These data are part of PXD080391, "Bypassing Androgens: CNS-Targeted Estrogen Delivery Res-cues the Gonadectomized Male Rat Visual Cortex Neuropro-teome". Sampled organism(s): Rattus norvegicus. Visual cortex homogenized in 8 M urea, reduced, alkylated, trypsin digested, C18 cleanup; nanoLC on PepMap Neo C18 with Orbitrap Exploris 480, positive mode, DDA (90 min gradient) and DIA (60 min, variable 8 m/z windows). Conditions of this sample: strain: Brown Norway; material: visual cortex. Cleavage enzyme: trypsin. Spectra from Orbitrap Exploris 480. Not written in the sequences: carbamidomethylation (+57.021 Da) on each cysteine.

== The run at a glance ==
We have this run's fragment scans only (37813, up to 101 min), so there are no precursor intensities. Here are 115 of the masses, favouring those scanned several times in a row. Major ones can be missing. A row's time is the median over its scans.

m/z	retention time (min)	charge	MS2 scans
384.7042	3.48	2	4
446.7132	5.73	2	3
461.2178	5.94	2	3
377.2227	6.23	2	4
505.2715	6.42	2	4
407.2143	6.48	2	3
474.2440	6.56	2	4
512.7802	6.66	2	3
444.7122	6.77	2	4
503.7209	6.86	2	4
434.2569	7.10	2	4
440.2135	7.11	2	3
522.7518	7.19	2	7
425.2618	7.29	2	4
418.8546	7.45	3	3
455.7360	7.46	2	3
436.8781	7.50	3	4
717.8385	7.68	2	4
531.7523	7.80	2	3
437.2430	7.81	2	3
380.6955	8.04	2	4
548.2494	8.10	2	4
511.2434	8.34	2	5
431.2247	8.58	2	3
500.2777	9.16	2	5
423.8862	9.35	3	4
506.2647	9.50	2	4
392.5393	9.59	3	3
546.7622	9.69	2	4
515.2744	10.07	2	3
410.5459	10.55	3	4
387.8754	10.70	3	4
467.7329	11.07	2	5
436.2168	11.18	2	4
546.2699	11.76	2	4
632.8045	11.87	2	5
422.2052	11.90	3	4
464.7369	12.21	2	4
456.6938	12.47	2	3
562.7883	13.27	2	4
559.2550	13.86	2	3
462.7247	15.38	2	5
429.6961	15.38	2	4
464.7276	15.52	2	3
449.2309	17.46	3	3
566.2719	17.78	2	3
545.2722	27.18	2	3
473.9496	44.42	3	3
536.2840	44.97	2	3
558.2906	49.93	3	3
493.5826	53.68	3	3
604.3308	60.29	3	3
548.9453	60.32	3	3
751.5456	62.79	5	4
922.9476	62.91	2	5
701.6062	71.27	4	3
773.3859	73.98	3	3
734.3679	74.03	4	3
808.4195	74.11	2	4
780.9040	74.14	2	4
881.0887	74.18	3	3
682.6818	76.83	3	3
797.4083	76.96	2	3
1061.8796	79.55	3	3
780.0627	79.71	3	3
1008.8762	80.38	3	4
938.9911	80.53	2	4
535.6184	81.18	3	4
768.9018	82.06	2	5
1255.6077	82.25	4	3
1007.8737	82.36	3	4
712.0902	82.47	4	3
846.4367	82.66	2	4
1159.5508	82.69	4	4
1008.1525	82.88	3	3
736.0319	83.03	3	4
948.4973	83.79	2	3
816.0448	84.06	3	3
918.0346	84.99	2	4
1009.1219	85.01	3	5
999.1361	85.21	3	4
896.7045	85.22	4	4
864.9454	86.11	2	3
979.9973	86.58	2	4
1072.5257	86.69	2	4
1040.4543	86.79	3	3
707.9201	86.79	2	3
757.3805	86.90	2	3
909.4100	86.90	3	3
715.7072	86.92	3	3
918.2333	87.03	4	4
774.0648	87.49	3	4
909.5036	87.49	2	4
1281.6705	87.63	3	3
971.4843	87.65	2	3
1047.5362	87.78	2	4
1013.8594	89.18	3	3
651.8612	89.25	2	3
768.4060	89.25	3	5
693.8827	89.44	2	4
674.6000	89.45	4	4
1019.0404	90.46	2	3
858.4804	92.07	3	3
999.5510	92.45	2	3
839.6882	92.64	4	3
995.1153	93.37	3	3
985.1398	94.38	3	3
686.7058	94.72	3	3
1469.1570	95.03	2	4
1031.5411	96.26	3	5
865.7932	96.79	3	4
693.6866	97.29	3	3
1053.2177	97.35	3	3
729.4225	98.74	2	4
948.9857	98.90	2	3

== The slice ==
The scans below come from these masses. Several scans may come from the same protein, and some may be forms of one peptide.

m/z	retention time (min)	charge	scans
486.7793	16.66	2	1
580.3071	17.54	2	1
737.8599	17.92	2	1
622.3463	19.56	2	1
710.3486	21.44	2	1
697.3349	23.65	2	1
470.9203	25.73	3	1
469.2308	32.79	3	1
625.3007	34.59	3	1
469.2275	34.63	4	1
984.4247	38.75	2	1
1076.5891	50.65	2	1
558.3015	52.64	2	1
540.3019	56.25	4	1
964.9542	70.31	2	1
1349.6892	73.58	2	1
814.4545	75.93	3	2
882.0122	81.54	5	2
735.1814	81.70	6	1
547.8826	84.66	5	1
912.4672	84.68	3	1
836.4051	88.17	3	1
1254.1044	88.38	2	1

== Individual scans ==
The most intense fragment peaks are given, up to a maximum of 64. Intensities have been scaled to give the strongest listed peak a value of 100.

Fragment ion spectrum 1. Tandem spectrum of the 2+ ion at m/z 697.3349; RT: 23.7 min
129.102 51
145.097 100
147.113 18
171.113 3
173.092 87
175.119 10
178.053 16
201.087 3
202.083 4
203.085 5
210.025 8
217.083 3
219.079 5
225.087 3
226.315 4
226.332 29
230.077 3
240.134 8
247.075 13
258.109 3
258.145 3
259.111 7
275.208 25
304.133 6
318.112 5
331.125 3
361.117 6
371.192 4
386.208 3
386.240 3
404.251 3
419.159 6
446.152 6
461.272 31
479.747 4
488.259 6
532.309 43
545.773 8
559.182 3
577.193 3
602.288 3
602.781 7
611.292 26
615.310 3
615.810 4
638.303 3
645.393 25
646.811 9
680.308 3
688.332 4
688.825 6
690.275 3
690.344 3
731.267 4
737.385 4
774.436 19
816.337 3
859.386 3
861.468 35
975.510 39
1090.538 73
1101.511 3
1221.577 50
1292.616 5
Peak assignments: 129.102 y1-H2O; 145.097 a2; 147.113 y1; 173.092 b2; 202.083 int(NS); 203.085 int(AM); 217.083 int(SE); 219.079 int(MD-CO); 230.077 int(DN); 240.134 int(EK-H2O); 247.075 int(MD); 258.109 int(AGE); 258.145 int(EK); 275.208 y2; 304.133 b3; 318.112 int(AMD); 331.125 int(NSE); 361.117 int(MDN); 371.192 int(EIAG); 386.240 y3-H2O; 404.251 y3; 419.159 b4; 446.152 int(DNSE); 461.272 y4; 479.747 y9-NH3^2; 488.259 y9^2; 532.309 y5; 545.773 y10^2; 602.288 y11-H2O^2; 602.781 y11-NH3^2; 611.292 y11^2; 638.303 y12-NH3^2; 645.393 y6; 646.811 y12^2; 688.332 precursor-H2O^2; 688.825 precursor-NH3^2; 731.267 b7-H2O; 774.436 y7; 861.468 y8; 975.510 y9; 1090.538 y10; 1221.577 y11; 1292.616 y12
ID: TAMDNSEIAGEKK
Reliability: 0.99
Other contenders: nothing close

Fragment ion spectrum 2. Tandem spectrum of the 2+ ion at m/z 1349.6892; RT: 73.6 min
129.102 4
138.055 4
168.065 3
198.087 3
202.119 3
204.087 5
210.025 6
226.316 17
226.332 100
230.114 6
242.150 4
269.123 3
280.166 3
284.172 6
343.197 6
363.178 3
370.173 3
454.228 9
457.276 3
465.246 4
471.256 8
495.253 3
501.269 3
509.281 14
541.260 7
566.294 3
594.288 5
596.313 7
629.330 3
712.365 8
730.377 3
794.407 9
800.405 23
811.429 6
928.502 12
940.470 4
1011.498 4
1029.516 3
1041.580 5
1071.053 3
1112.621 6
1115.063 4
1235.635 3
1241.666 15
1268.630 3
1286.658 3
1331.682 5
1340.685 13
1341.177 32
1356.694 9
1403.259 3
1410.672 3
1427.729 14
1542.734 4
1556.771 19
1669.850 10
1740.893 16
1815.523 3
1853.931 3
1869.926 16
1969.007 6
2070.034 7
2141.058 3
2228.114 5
Peak assignments: 129.102 y1-H2O; 202.119 a2; 230.114 b2; 242.150 int(LQ); 284.172 y2; 343.197 b3; 363.178 int(PQH); 454.228 b4-NH3; 471.256 b4; 509.281 y4; 541.260 b5-NH3; 596.313 y5; 629.330 b6; 712.365 b7-H2O; 730.377 b7; 800.405 y7; 811.429 b8-H2O; 928.502 y8; 940.470 b9-H2O; 1011.498 b10-H2O; 1029.516 b10; 1041.580 y9; 1071.053 y20^2; 1112.621 y10; 1241.666 y11; 1340.685 precursor-H2O^2; 1341.177 precursor-NH3^2; 1356.694 y12; 1427.729 y13; 1556.771 y14; 1669.850 y15; 1740.893 y16; 1869.926 y17; 1969.007 y18; 2070.034 y19; 2228.114 y21
ID: QTLQSATVEAIEADEAIKGFSPQHK
Reliability: 0.99
Other contenders: nothing close

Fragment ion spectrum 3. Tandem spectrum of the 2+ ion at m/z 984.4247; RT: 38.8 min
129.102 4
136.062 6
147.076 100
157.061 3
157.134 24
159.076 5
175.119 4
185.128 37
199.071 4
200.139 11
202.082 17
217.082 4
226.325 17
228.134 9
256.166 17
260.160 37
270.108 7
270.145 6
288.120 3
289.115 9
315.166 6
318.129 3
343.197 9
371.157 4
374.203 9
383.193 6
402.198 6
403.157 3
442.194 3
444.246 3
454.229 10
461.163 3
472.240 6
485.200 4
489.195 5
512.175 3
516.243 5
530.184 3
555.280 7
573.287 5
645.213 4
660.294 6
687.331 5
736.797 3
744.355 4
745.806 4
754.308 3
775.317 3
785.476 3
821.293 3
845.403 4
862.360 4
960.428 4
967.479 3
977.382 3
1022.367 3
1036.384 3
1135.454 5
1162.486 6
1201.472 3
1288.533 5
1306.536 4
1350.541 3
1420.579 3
Peak assignments: 147.076 y1; 157.134 a2; 159.076 int(AS); 185.128 b2; 199.071 int(SE-H2O); 200.139 int(NI-CO); 202.082 int(SN); 217.082 int(SE); 228.134 int(NI); 256.166 b3; 260.160 y2; 270.108 int(ASE-H2O); 288.120 int(ASE); 289.115 int(SNS); 315.166 int(SNI); 318.129 int(SET); 343.197 b4; 374.203 y3; 402.198 int(SSNI); 403.157 int(NSSN); 444.246 a5; 454.229 b5-H2O; 472.240 b5; 555.280 b6-H2O; 573.287 b6; 687.331 b7; 744.355 b8; 845.403 b9; 960.428 b10; 1162.486 b12; 1288.533 b14-H2O; 1306.536 b14; 1420.579 b15
ID: ALASETNGTDSN[Deamidated]GSNSSNIQ
Reliability: 0.98
Other contenders: nothing close

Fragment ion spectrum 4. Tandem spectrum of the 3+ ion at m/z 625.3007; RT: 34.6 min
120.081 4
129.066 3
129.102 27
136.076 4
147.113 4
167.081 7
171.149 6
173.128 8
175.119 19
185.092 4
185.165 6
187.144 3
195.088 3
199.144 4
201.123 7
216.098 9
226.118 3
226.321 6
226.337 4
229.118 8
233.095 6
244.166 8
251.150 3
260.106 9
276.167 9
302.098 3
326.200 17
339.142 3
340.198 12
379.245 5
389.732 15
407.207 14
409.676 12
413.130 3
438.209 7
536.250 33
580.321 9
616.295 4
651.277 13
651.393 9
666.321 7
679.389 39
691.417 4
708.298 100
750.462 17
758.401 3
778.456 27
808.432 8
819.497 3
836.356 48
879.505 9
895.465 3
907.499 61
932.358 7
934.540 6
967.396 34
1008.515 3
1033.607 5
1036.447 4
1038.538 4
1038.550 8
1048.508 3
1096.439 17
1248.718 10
Peak assignments: 171.149 int(VV-CO); 175.119 y1; 195.088 int(HG); 199.144 int(VV); 201.123 int(VE-CO); 229.118 int(VE); 233.095 int(MT); 251.150 int(IH); 260.106 int(MQ); 276.167 y2; 302.098 int(GDE); 339.142 int(HGGS); 340.198 b7^2; 379.245 b3; 389.732 b8^2; 407.207 y3; 409.676 y7-H2O^2; 536.250 y4; 580.321 b6; 651.277 y5; 651.393 a7; 679.389 b7; 708.298 y6; 750.462 a8; 778.456 b8; 836.356 y7; 879.505 a9; 907.499 b9; 967.396 y8; 1038.538 b10; 1096.439 y9
ID: KIHGGSVVEMQGDEMTR
Reliability: 0.99
Other contenders: nothing close

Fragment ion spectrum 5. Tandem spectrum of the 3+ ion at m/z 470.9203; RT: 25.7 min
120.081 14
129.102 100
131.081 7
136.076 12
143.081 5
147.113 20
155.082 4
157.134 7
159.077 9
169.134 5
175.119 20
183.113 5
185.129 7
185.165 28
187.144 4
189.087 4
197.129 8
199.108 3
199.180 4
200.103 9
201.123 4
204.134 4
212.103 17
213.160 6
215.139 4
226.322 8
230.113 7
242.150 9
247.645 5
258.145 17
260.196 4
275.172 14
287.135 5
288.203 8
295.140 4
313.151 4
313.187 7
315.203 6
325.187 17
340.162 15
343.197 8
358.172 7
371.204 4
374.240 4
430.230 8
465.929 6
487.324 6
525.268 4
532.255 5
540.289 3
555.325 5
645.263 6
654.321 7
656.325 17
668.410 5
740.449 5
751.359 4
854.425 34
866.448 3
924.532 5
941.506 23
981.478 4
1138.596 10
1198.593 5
Peak assignments: 129.102 y1-H2O; 147.113 y1; 185.165 a2; 213.160 b2; 258.145 y2-H2O; 430.230 y4; 656.325 y6; 854.425 y8; 1198.593 y11
ID: VLSEKPTPEGPEK
Reliability: 0.90
Other contenders: nothing close

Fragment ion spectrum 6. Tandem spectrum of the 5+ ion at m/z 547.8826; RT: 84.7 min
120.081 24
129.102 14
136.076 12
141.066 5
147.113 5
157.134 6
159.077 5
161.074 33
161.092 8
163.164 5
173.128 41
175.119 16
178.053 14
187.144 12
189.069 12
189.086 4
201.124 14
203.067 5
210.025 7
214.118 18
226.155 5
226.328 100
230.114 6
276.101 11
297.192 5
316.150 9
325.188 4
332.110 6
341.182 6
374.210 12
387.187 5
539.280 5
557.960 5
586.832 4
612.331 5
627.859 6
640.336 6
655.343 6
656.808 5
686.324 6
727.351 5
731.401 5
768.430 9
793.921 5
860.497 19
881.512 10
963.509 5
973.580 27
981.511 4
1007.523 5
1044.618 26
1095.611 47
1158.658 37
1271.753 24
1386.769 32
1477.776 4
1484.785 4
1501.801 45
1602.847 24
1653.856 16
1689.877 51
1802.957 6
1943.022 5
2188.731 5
Peak assignments: 141.066 int(GT-H2O); 159.077 int(GT); 161.074 a2; 161.092 int(ST-CO); 173.128 int(SI-CO); 175.119 y1; 189.069 b2; 189.086 int(ST); 201.124 int(SI); 203.067 int(SD); 230.114 int(AGT); 276.101 b3; 316.150 int(ISD); 332.110 int(TDD); 374.210 y6^2; 387.187 int(SDLA); 627.859 y11-NH3^2; 686.324 b7-H2O; 860.497 y7; 973.580 y8; 1044.618 y9; 1158.658 y10; 1271.753 y11; 1386.769 y12; 1484.785 y13-NH3; 1501.801 y13; 1602.847 y14; 1689.877 y15; 1802.957 y16; 1943.022 y18-H2O
ID: GMSISDLAGTLSTDDLNALIAHAHRR
Reliability: 0.99
Other contenders: nothing close

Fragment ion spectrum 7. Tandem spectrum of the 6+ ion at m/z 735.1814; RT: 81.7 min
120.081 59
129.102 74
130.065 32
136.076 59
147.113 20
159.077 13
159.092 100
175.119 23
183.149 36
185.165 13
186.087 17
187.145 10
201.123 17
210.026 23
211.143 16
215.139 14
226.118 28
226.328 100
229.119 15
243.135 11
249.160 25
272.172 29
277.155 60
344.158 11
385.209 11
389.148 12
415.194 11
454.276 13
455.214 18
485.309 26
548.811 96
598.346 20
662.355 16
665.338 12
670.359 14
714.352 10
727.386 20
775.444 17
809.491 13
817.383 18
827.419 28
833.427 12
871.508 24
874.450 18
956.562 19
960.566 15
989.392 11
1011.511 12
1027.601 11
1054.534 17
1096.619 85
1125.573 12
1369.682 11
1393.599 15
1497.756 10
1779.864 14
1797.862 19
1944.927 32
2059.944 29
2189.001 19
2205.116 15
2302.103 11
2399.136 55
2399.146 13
Peak assignments: 120.081 imm F; 136.076 imm Y; 159.092 imm W; 175.119 y1; 243.135 y6^3; 389.148 int(CDI); 455.214 int(DPLE); 670.359 b6; 727.386 y6; 833.427 b7; 874.450 y7; 1011.511 y8; 1369.682 y11; 1393.599 b12; 1497.756 y12; 1779.864 y15-H2O; 1797.862 y15; 1944.927 y16; 2059.944 y17; 2189.001 y18; 2302.103 y19; 2399.136 y20
ID: FKEPPAYGPMCDILWSDPLEDFGNEKTQEHFTHNTVR
Reliability: 0.90
Other contenders: nothing close

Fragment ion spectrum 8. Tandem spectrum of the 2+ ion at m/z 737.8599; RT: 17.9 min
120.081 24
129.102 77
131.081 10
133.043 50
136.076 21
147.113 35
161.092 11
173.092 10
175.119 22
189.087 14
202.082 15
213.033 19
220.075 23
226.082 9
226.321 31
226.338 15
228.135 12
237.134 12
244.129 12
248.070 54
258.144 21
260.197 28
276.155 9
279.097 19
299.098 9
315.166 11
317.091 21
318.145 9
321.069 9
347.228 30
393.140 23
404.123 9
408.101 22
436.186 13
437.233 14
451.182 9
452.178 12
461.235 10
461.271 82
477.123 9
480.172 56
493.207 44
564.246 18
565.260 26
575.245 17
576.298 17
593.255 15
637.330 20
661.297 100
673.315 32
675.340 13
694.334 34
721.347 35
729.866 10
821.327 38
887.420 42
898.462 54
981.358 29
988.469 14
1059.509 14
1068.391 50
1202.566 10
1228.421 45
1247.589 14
Peak assignments: 129.102 y1-H2O; 147.113 y1; 228.135 b2; 258.144 y2-H2O; 276.155 y2; 315.166 b3; 675.340 y5; 887.420 y7; 988.469 y8; 1059.509 y9; 1247.589 y11
ID: INSTATPDQDREK
Reliability: 0.90
Other contenders: nothing close

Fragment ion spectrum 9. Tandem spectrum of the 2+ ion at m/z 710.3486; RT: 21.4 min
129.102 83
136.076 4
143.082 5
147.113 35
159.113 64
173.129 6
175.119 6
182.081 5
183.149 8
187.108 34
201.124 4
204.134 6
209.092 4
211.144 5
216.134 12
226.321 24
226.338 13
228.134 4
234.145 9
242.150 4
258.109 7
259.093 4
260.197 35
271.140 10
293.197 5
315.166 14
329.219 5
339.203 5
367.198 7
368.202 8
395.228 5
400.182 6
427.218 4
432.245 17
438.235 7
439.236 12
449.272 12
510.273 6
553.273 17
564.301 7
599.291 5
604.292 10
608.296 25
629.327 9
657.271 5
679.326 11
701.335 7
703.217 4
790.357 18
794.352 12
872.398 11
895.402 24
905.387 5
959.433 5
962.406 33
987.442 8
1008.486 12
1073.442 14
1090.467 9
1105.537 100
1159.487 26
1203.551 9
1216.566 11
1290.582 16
Peak assignments: 129.102 y1-H2O; 147.113 y1; 159.113 a2; 183.149 int(PL-CO); 187.108 b2; 211.144 int(PL); 216.134 y2-H2O; 228.134 int(VQ); 234.145 y2; 315.166 b3; 339.203 int(QPL); 427.218 int(PLTD); 432.245 y4-NH3; 449.272 y4; 553.273 y10^2; 564.301 y5; 608.296 y11-H2O^2; 657.271 int(PLTDDD); 679.326 y6; 794.352 y7; 895.402 y8; 1008.486 y9; 1105.537 y10; 1216.566 y11-NH3
ID: SVQPLTDDDSKSK
Reliability: 0.99
Other contenders: nothing close
Further peaks fit a co-eluting peptide: KSIQGDGEGDGDLK (2+, m/z 709.84): 260.197 y2; 329.219 b3; 604.292 y6; 629.327 b6; 790.357 y8; 905.387 y9; 962.406 y10; 987.442 b10; 1090.467 y11; 1159.487 b12; 1203.551 y12; 1290.582 y13

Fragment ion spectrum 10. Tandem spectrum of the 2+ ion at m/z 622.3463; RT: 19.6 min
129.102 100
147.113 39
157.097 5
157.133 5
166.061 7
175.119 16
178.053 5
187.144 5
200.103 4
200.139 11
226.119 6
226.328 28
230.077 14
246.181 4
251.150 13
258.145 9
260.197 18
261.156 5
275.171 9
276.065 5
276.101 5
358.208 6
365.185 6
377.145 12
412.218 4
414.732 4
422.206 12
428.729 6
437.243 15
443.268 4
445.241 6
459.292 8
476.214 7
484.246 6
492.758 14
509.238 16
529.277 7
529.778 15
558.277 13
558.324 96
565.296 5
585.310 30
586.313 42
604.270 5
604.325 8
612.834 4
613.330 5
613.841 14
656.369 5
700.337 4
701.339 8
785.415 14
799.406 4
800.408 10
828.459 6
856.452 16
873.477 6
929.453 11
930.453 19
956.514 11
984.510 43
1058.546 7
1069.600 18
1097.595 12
Peak assignments: no ion series assigned
ID: no confident match

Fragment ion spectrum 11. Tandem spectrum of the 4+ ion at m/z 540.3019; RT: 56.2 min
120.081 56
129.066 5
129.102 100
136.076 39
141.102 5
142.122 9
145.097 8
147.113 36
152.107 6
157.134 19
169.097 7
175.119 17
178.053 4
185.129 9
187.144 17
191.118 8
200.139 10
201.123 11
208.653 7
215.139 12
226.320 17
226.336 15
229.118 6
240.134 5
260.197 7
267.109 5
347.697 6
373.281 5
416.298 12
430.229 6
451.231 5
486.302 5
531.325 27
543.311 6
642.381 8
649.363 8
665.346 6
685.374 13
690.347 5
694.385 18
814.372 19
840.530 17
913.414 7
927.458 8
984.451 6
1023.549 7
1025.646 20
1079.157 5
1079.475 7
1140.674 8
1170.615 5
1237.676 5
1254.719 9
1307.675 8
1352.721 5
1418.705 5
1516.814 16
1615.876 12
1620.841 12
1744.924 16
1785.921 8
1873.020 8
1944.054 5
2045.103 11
Peak assignments: 120.081 imm F; 129.102 y1-H2O; 147.113 y1; 187.144 y3^2; 215.139 b2; 260.197 y2; 373.281 y3; 430.229 int(TAKE); 543.311 b5; 642.381 b6; 685.374 y12^2; 840.530 y7; 1025.646 y9; 1140.674 y10; 1254.719 y11; 1352.721 y12-NH3; 1516.814 y13; 1615.876 y14; 1744.924 y15; 1785.921 b16; 1873.020 y16; 1944.054 y17; 2045.103 y18
ID: LTAKEVFDNDGKPRVDILK
Reliability: 0.99
Other contenders: nothing close
Further peaks fit a co-eluting peptide: ALEHFTDLYDIKR (3+, m/z 540.95): 175.119 y1; 185.129 b2; 416.298 y3; 451.231 b4; 531.325 y4; 694.385 y5; 814.372 b7; 927.458 b8; 1023.549 y8; 1170.615 y9; 1307.675 y10

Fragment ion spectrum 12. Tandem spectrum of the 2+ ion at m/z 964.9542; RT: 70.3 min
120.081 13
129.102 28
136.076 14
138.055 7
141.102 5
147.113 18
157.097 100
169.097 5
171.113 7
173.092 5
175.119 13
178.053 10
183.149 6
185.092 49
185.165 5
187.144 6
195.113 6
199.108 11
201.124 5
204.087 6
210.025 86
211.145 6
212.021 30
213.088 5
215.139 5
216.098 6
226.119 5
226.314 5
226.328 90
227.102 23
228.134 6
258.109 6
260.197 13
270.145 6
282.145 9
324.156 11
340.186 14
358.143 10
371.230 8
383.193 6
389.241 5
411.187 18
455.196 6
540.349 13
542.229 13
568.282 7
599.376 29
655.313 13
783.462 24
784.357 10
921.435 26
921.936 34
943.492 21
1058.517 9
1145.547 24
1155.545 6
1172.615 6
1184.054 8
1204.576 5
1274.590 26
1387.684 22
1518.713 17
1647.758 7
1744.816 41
Peak assignments: 129.102 y1-H2O; 147.113 y1; 157.097 a2; 183.149 int(PL-CO); 185.092 b2; 195.113 int(PP); 199.108 int(PE-CO); 211.145 int(PL); 227.102 int(PE); 260.197 y2; 282.145 b3; 324.156 int(PPE); 340.186 int(PLE); 358.143 int(PEM); 371.230 y3-H2O; 383.193 a4; 389.241 y3; 411.187 b4; 455.196 int(PPEM); 542.229 b5; 568.282 int(PPEML); 599.376 y5; 655.313 b6; 783.462 y7; 784.357 b7; 921.435 y16^2; 921.936 y16^2 isotope; 943.492 y8; 1058.517 y9; 1145.547 y10; 1274.590 y11; 1387.684 y12; 1518.713 y13; 1647.758 y14; 1744.816 y15
ID: SPPEMLESDCPSPLELK
Reliability: 0.99
Other contenders: nothing close

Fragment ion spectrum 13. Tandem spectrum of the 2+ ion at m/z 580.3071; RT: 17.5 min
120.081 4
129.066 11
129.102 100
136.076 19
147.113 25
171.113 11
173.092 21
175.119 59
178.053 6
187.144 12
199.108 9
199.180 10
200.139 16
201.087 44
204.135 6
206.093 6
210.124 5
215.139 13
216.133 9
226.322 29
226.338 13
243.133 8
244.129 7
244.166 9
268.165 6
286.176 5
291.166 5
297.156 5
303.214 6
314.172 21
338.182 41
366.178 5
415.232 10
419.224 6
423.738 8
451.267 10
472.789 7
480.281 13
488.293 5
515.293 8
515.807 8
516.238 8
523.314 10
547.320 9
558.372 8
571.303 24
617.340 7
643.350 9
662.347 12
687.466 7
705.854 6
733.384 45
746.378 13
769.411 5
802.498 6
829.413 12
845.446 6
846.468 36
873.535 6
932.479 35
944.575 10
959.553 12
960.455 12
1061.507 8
Peak assignments: 175.119 y1; 200.139 a2; 210.124 b2-H2O; 297.156 b3-H2O; 488.293 y4; 571.303 precursor-H2O^2; 617.340 y5; 746.378 y6; 845.446 y7; 932.479 y8
ID: QVSVEEAKNR
Reliability: 0.98
Other contenders: nothing close

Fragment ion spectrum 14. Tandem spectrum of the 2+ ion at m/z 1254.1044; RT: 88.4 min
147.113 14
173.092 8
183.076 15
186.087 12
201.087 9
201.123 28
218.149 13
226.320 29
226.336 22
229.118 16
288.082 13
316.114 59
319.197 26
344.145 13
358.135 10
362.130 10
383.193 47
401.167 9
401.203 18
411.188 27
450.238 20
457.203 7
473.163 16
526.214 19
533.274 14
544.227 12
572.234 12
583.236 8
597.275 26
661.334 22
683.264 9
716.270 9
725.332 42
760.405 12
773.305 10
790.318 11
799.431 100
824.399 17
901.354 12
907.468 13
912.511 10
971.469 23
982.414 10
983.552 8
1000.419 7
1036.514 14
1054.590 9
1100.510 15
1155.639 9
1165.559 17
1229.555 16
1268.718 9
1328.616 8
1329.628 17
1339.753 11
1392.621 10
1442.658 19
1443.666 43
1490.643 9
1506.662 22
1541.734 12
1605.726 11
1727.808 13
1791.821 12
Peak assignments: 799.431 y7; 912.511 y8; 983.552 y9; 1054.590 y10; 1155.639 y11; 1268.718 y12; 1339.753 y13; 1506.662 b14-H2O
ID: VSCSDNEFTQALTAAIPPESLTR
Reliability: 0.90
Other contenders: nothing close

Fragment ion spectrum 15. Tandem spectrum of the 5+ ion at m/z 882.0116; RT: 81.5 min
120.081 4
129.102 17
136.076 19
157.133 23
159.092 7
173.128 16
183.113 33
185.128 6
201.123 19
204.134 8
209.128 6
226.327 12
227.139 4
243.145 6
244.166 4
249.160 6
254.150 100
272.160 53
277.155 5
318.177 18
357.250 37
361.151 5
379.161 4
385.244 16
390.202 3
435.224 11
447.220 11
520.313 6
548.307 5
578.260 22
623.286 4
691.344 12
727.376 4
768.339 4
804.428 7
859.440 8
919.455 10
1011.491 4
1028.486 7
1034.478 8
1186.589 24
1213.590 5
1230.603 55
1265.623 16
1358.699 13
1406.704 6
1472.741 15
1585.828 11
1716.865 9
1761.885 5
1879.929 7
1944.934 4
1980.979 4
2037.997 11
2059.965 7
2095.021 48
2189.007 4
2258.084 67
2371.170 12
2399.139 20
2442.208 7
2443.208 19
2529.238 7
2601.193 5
The same neutral mass as scan 7, at another charge and at about the same time. Shared peaks include that scan's y6, y16, y17, y18 and y20.
Peak assignments: 120.081 imm F; 136.076 imm Y; 159.092 imm W; 727.376 y6; 1944.934 y16; 2059.965 y17; 2189.007 y18; 2399.139 y20; 2601.193 y22
ID: FKEPPAYGPMCDILWSDPLEDFGNEKTQEHFTHNTVR
Reliability: 0.60
Other contenders: nothing close

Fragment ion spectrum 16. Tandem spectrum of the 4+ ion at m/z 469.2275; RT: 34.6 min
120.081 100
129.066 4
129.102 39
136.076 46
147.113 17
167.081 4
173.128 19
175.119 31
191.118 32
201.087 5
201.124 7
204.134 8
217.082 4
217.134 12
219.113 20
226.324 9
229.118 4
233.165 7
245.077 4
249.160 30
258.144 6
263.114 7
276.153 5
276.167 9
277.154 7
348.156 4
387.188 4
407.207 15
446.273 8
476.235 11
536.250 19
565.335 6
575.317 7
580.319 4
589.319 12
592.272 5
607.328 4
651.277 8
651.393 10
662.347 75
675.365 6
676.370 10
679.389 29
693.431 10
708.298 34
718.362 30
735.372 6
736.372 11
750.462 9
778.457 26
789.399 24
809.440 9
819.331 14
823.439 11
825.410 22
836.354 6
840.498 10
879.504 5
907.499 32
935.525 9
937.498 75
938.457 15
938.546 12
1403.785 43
The same neutral mass as scan 4, in a different charge state and at about the same time. Recurring here: scan 4's b9, y1, y2, y3, y4, y5, y6 and y7.
Peak assignments: 175.119 y1; 276.167 y2; 407.207 y3; 536.250 y4; 580.319 b6; 651.277 y5; 651.393 a7; 679.389 b7; 708.298 y6; 750.462 a8; 778.457 b8; 819.331 y7-NH3; 836.354 y7; 879.504 a9; 907.499 b9
ID: KIHGGSVVEMQGDEMTR
Reliability: 0.99
Other contenders: nothing close
Further peaks fit a co-eluting peptide: LYSESLAR (2+, m/z 469.75): 277.154 b2; 446.273 y4; 575.317 y5; 662.347 y6; 825.410 y7

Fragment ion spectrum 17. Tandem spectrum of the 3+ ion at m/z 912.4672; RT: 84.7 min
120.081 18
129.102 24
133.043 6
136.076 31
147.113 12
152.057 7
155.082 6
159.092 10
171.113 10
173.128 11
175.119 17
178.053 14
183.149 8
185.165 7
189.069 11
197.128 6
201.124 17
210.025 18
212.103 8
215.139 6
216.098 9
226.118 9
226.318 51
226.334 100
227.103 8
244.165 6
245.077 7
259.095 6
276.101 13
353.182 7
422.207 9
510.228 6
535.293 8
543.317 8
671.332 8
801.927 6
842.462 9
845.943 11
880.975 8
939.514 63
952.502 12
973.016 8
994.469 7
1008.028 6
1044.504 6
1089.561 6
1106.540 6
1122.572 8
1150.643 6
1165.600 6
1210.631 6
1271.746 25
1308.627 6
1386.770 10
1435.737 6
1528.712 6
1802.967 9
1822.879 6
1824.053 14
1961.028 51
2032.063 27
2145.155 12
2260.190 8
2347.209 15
The same neutral mass as scan 6, at another charge and at about the same time. The peaks in common include that scan's b2, b3, y1, y11, y12 and y16.
Peak assignments: 175.119 y1; 189.069 b2; 276.101 b3; 801.927 y14^2; 952.502 y17^2; 1008.028 y19-NH3^2; 1165.600 y22-NH3^2; 1271.746 y11; 1386.770 y12; 1802.967 y16; 1961.028 y18; 2032.063 y19; 2145.155 y20; 2260.190 y21; 2347.209 y22
ID: GMSISDLAGTLSTDDLNALIAHAHRR
Reliability: 0.99
Other contenders: nothing close
Further peaks fit a co-eluting peptide: GHDLSPLASDILTNTSGSMDEGDDYLPPTTPAVEK (4+, m/z 911.68): 147.113 y1; 510.228 b5; 543.317 y5; 842.462 y8; 939.514 y9; 1106.540 b11

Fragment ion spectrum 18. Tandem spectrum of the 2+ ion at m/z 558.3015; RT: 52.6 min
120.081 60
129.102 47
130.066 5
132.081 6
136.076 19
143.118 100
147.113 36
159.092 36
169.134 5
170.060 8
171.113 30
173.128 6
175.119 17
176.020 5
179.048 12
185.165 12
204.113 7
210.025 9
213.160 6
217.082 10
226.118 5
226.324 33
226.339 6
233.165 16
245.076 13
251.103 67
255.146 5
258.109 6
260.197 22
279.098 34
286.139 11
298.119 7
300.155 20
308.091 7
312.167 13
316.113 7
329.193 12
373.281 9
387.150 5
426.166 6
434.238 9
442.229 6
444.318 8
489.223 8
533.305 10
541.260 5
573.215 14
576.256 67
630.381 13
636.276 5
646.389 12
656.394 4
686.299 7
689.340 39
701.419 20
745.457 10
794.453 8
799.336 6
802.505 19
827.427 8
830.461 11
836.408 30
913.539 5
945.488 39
Peak assignments: 129.102 y1-H2O; 143.118 a2; 147.113 y1; 171.113 b2; 258.109 int(AAD); 260.197 y2; 286.139 b3; 300.155 int(DAL); 316.113 int(DEA); 373.281 y3; 387.150 int(DEAA); 444.318 y4; 630.381 y6; 701.419 y7; 830.461 y8; 945.488 y9
ID: AVDEAADALLK
Reliability: 0.99
Other contenders: nothing close
Further peaks fit a co-eluting peptide: DYFISCPGR (2+, m/z 557.75): 175.119 y1; 279.098 b2; 329.193 y3; 426.166 b3; 489.223 y4; 576.256 y5; 689.340 y6; 836.408 y7

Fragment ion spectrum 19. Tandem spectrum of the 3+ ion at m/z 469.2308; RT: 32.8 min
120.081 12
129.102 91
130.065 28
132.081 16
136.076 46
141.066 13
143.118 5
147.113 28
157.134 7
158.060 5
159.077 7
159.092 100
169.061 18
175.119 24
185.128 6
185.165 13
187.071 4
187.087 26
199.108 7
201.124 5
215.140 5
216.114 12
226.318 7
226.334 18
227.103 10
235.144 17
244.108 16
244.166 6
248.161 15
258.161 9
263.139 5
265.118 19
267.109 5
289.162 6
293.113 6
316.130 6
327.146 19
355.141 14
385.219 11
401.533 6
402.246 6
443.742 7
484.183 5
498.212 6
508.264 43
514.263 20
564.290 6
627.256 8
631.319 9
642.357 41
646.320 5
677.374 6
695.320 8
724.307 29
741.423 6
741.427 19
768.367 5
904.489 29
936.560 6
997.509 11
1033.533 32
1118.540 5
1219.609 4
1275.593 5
Peak assignments: 129.102 y1-H2O; 136.076 imm Y; 147.113 y1; 159.077 a2; 159.092 imm W; 169.061 b2-H2O; 187.071 b2; 216.114 int(GW-CO); 235.144 int(YV-CO); 244.108 int(GW); 248.161 y2; 263.139 int(YV); 265.118 int(EY-CO); 267.109 int(EH); 293.113 int(EY); 316.130 int(WE); 355.141 b3-H2O; 385.219 y3; 443.742 y7-H2O^2; 484.183 b4-H2O; 508.264 y8-H2O^2; 514.263 y4; 642.357 y5; 741.427 y6; 904.489 y7; 1033.533 y8; 1219.609 y9
ID: EGWEYVKEHTK
Reliability: 0.99
Other contenders: nothing close

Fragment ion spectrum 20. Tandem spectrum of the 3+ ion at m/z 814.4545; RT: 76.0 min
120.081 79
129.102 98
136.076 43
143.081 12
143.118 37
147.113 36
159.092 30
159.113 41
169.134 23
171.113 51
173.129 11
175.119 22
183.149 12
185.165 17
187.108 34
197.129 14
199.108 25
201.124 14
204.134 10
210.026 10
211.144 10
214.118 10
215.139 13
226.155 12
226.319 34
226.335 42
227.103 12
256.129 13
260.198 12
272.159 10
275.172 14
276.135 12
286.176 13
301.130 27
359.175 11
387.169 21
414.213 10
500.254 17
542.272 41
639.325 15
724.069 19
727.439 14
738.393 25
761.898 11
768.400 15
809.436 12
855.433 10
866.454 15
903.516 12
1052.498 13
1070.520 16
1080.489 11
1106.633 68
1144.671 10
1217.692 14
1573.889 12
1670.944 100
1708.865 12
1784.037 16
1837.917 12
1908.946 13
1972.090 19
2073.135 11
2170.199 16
Peak assignments: 129.102 y1-H2O; 143.118 a2; 147.113 y1; 171.113 b2; 201.124 y4-NH3^2; 256.129 int(PTG); 260.198 y2; 272.159 b3; 387.169 int(PTGM); 500.254 int(PTGML); 724.069 y22^3; 1217.692 y12; 1573.889 y16; 1670.944 y17; 1784.037 y18; 1972.090 y20; 2073.135 y21; 2170.199 y22
ID: GLTPTGMLPSGVLSGGKQTLQSAIK
Reliability: 0.90
Other contenders: nothing close

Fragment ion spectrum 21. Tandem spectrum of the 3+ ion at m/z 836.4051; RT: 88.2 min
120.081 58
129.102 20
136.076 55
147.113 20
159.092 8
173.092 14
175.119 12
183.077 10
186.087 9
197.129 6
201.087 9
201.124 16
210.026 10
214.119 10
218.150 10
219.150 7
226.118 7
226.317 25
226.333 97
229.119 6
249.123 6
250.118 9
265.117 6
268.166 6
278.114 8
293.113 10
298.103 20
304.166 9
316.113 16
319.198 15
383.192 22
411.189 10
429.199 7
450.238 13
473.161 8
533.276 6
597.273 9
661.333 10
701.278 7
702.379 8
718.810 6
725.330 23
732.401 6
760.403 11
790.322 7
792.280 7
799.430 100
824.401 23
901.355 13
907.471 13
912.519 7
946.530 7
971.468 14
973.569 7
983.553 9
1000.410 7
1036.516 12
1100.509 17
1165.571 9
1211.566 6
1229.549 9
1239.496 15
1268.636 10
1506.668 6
The same neutral mass as scan 14, at another charge and at about the same time. Shared peaks include that scan's y7, y8 and y9.
Peak assignments: 120.081 imm F; 175.119 y1; 411.189 int(PPES); 702.379 y6; 792.280 b7; 799.430 y7; 912.519 y8; 983.553 y9; 1239.496 b11
ID: VSCSDNEFTQALTAAIPPESLTR
Reliability: 0.90
Other contenders: nothing close

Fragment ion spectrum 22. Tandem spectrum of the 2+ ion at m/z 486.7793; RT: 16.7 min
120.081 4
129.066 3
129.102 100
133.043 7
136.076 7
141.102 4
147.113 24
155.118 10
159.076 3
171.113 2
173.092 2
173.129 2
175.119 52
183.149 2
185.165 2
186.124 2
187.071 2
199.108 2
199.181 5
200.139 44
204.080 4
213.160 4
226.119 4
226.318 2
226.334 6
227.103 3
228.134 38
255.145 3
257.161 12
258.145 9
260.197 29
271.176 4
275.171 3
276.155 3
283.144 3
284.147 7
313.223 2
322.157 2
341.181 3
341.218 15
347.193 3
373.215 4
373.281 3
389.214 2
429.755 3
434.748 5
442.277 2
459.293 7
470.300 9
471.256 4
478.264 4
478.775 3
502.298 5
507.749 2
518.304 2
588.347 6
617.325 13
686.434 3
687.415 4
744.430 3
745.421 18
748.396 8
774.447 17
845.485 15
Peak assignments: 129.102 y1-H2O; 147.113 y1; 200.139 a2; 228.134 b2; 257.161 y2-H2O; 258.145 y2-NH3; 275.171 y2; 341.181 b6-NH3^2; 373.215 y6^2; 389.214 y3; 429.755 y7^2; 470.300 int(LKDL); 471.256 b4; 478.264 precursor-NH3^2; 502.298 y4; 617.325 y5; 745.421 y6
ID: NLKDLNQK
Reliability: 0.99
Other contenders: nothing close

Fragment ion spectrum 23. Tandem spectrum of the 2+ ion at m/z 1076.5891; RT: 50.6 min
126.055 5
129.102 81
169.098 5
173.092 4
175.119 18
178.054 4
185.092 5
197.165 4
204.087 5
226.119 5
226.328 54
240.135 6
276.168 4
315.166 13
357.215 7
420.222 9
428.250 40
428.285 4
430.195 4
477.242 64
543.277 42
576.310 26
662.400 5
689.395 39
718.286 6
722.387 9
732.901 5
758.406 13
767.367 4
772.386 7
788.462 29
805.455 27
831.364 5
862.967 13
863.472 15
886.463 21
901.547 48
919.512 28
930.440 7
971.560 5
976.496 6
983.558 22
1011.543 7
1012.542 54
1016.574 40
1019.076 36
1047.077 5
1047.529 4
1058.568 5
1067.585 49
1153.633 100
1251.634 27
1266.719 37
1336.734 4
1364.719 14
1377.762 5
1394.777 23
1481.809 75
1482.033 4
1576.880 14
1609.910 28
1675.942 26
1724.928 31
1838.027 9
Peak assignments: 175.119 y1; 276.168 y2; 315.166 b3; 357.215 int(KLD); 420.222 y4; 428.250 b4; 477.242 y5; 543.277 b5; 576.310 y6; 689.395 y7; 732.901 y14-NH3^2; 758.406 b7; 788.462 y8; 805.455 y15^2; 862.967 y16^2; 863.472 y16^2 isotope; 886.463 b8; 901.547 y9; 919.512 y17^2; 983.558 y18^2; 1016.574 y10; 1019.076 y19^2; 1067.585 precursor-H2O^2; 1153.633 y11; 1251.634 b11; 1266.719 y12; 1364.719 b12; 1394.777 y13; 1481.809 y14; 1576.880 b14; 1609.910 y15; 1675.942 b15; 1724.928 y16; 1838.027 y17
ID: DAKLDKSQIHDIVLVGGSTR
Reliability: 0.99
Other contenders: nothing close

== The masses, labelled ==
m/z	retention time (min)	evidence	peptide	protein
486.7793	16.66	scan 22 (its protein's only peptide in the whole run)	NLKDLNQK	Bloc1s2 (rests on one peptide)
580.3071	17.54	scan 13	QVSVEEAKNR	Rala
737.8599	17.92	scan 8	INSTATPDQDREK	Slk
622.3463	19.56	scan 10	unassigned	-
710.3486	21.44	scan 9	SVQPLTDDDSKSK	Pde1b
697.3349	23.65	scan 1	TAMDNSEIAGEKK	Immt
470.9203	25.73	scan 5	VLSEKPTPEGPEK	Slk
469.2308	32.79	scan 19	EGWEYVKEHTK	Micos13
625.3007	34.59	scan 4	KIHGGSVVEMQGDEMTR	Idh1
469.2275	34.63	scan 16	KIHGGSVVEMQGDEMTR	Idh1
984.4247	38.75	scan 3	ALASETNGTDSN[Deamidated]GSNSSNIQ	Ppp3ca
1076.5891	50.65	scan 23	DAKLDKSQIHDIVLVGGSTR	Hspa8
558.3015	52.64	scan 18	AVDEAADALLK	Immt
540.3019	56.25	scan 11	LTAKEVFDNDGKPRVDILK	Ppp3ca
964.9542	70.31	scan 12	SPPEMLESDCPSPLELK	Pde1b
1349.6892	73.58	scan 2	QTLQSATVEAIEADEAIKGFSPQHK	Ppp3ca
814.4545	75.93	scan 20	GLTPTGMLPSGVLSGGKQTLQSAIK	a variant or close relative of Ppp3ca
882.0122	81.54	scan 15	FKEPPAYGPMCDILWSDPLEDFGNEKTQEHFTHNTVR (uncertain)	Ppp3ca, if the peptide is right
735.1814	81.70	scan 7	FKEPPAYGPMCDILWSDPLEDFGNEKTQEHFTHNTVR	Ppp3ca
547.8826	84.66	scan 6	GMSISDLAGTLSTDDLNALIAHAHRR	Immt
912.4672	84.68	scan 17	GMSISDLAGTLSTDDLNALIAHAHRR	Immt
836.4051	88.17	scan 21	VSCSDNEFTQALTAAIPPESLTR	Immt
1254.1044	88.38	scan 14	VSCSDNEFTQALTAAIPPESLTR	Immt

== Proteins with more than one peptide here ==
- Scans 1, 6, 14, 17, 18 and 21: 4 peptides of MICOS complex subunit Mic60 (Immt, Q3KR86). These scans cover residues 210-222, 239-249, 338-363 and 553-575 of its 609 residues.
- Scans 2, 3, 7, 11 and 20: 5 peptides of Protein phosphatase 3 catalytic subunit alpha (Ppp3ca, P63329) or of its close relatives. Scan 15 may belong here too.
- Scans 5 and 8: 2 peptides of STE20-like serine/threonine-protein kinase (Slk, O08815). These scans cover residues 380-392 and 1060-1072 of its 1206 residues.
- Scans 9 and 12: 2 peptides of Dual specificity calcium/calmodulin-dependent 3',5'-cyclic nucleotide phosphodiesterase 1B (Pde1b, Q01066). These scans cover residues 7-23 and 442-454 of its 535 residues.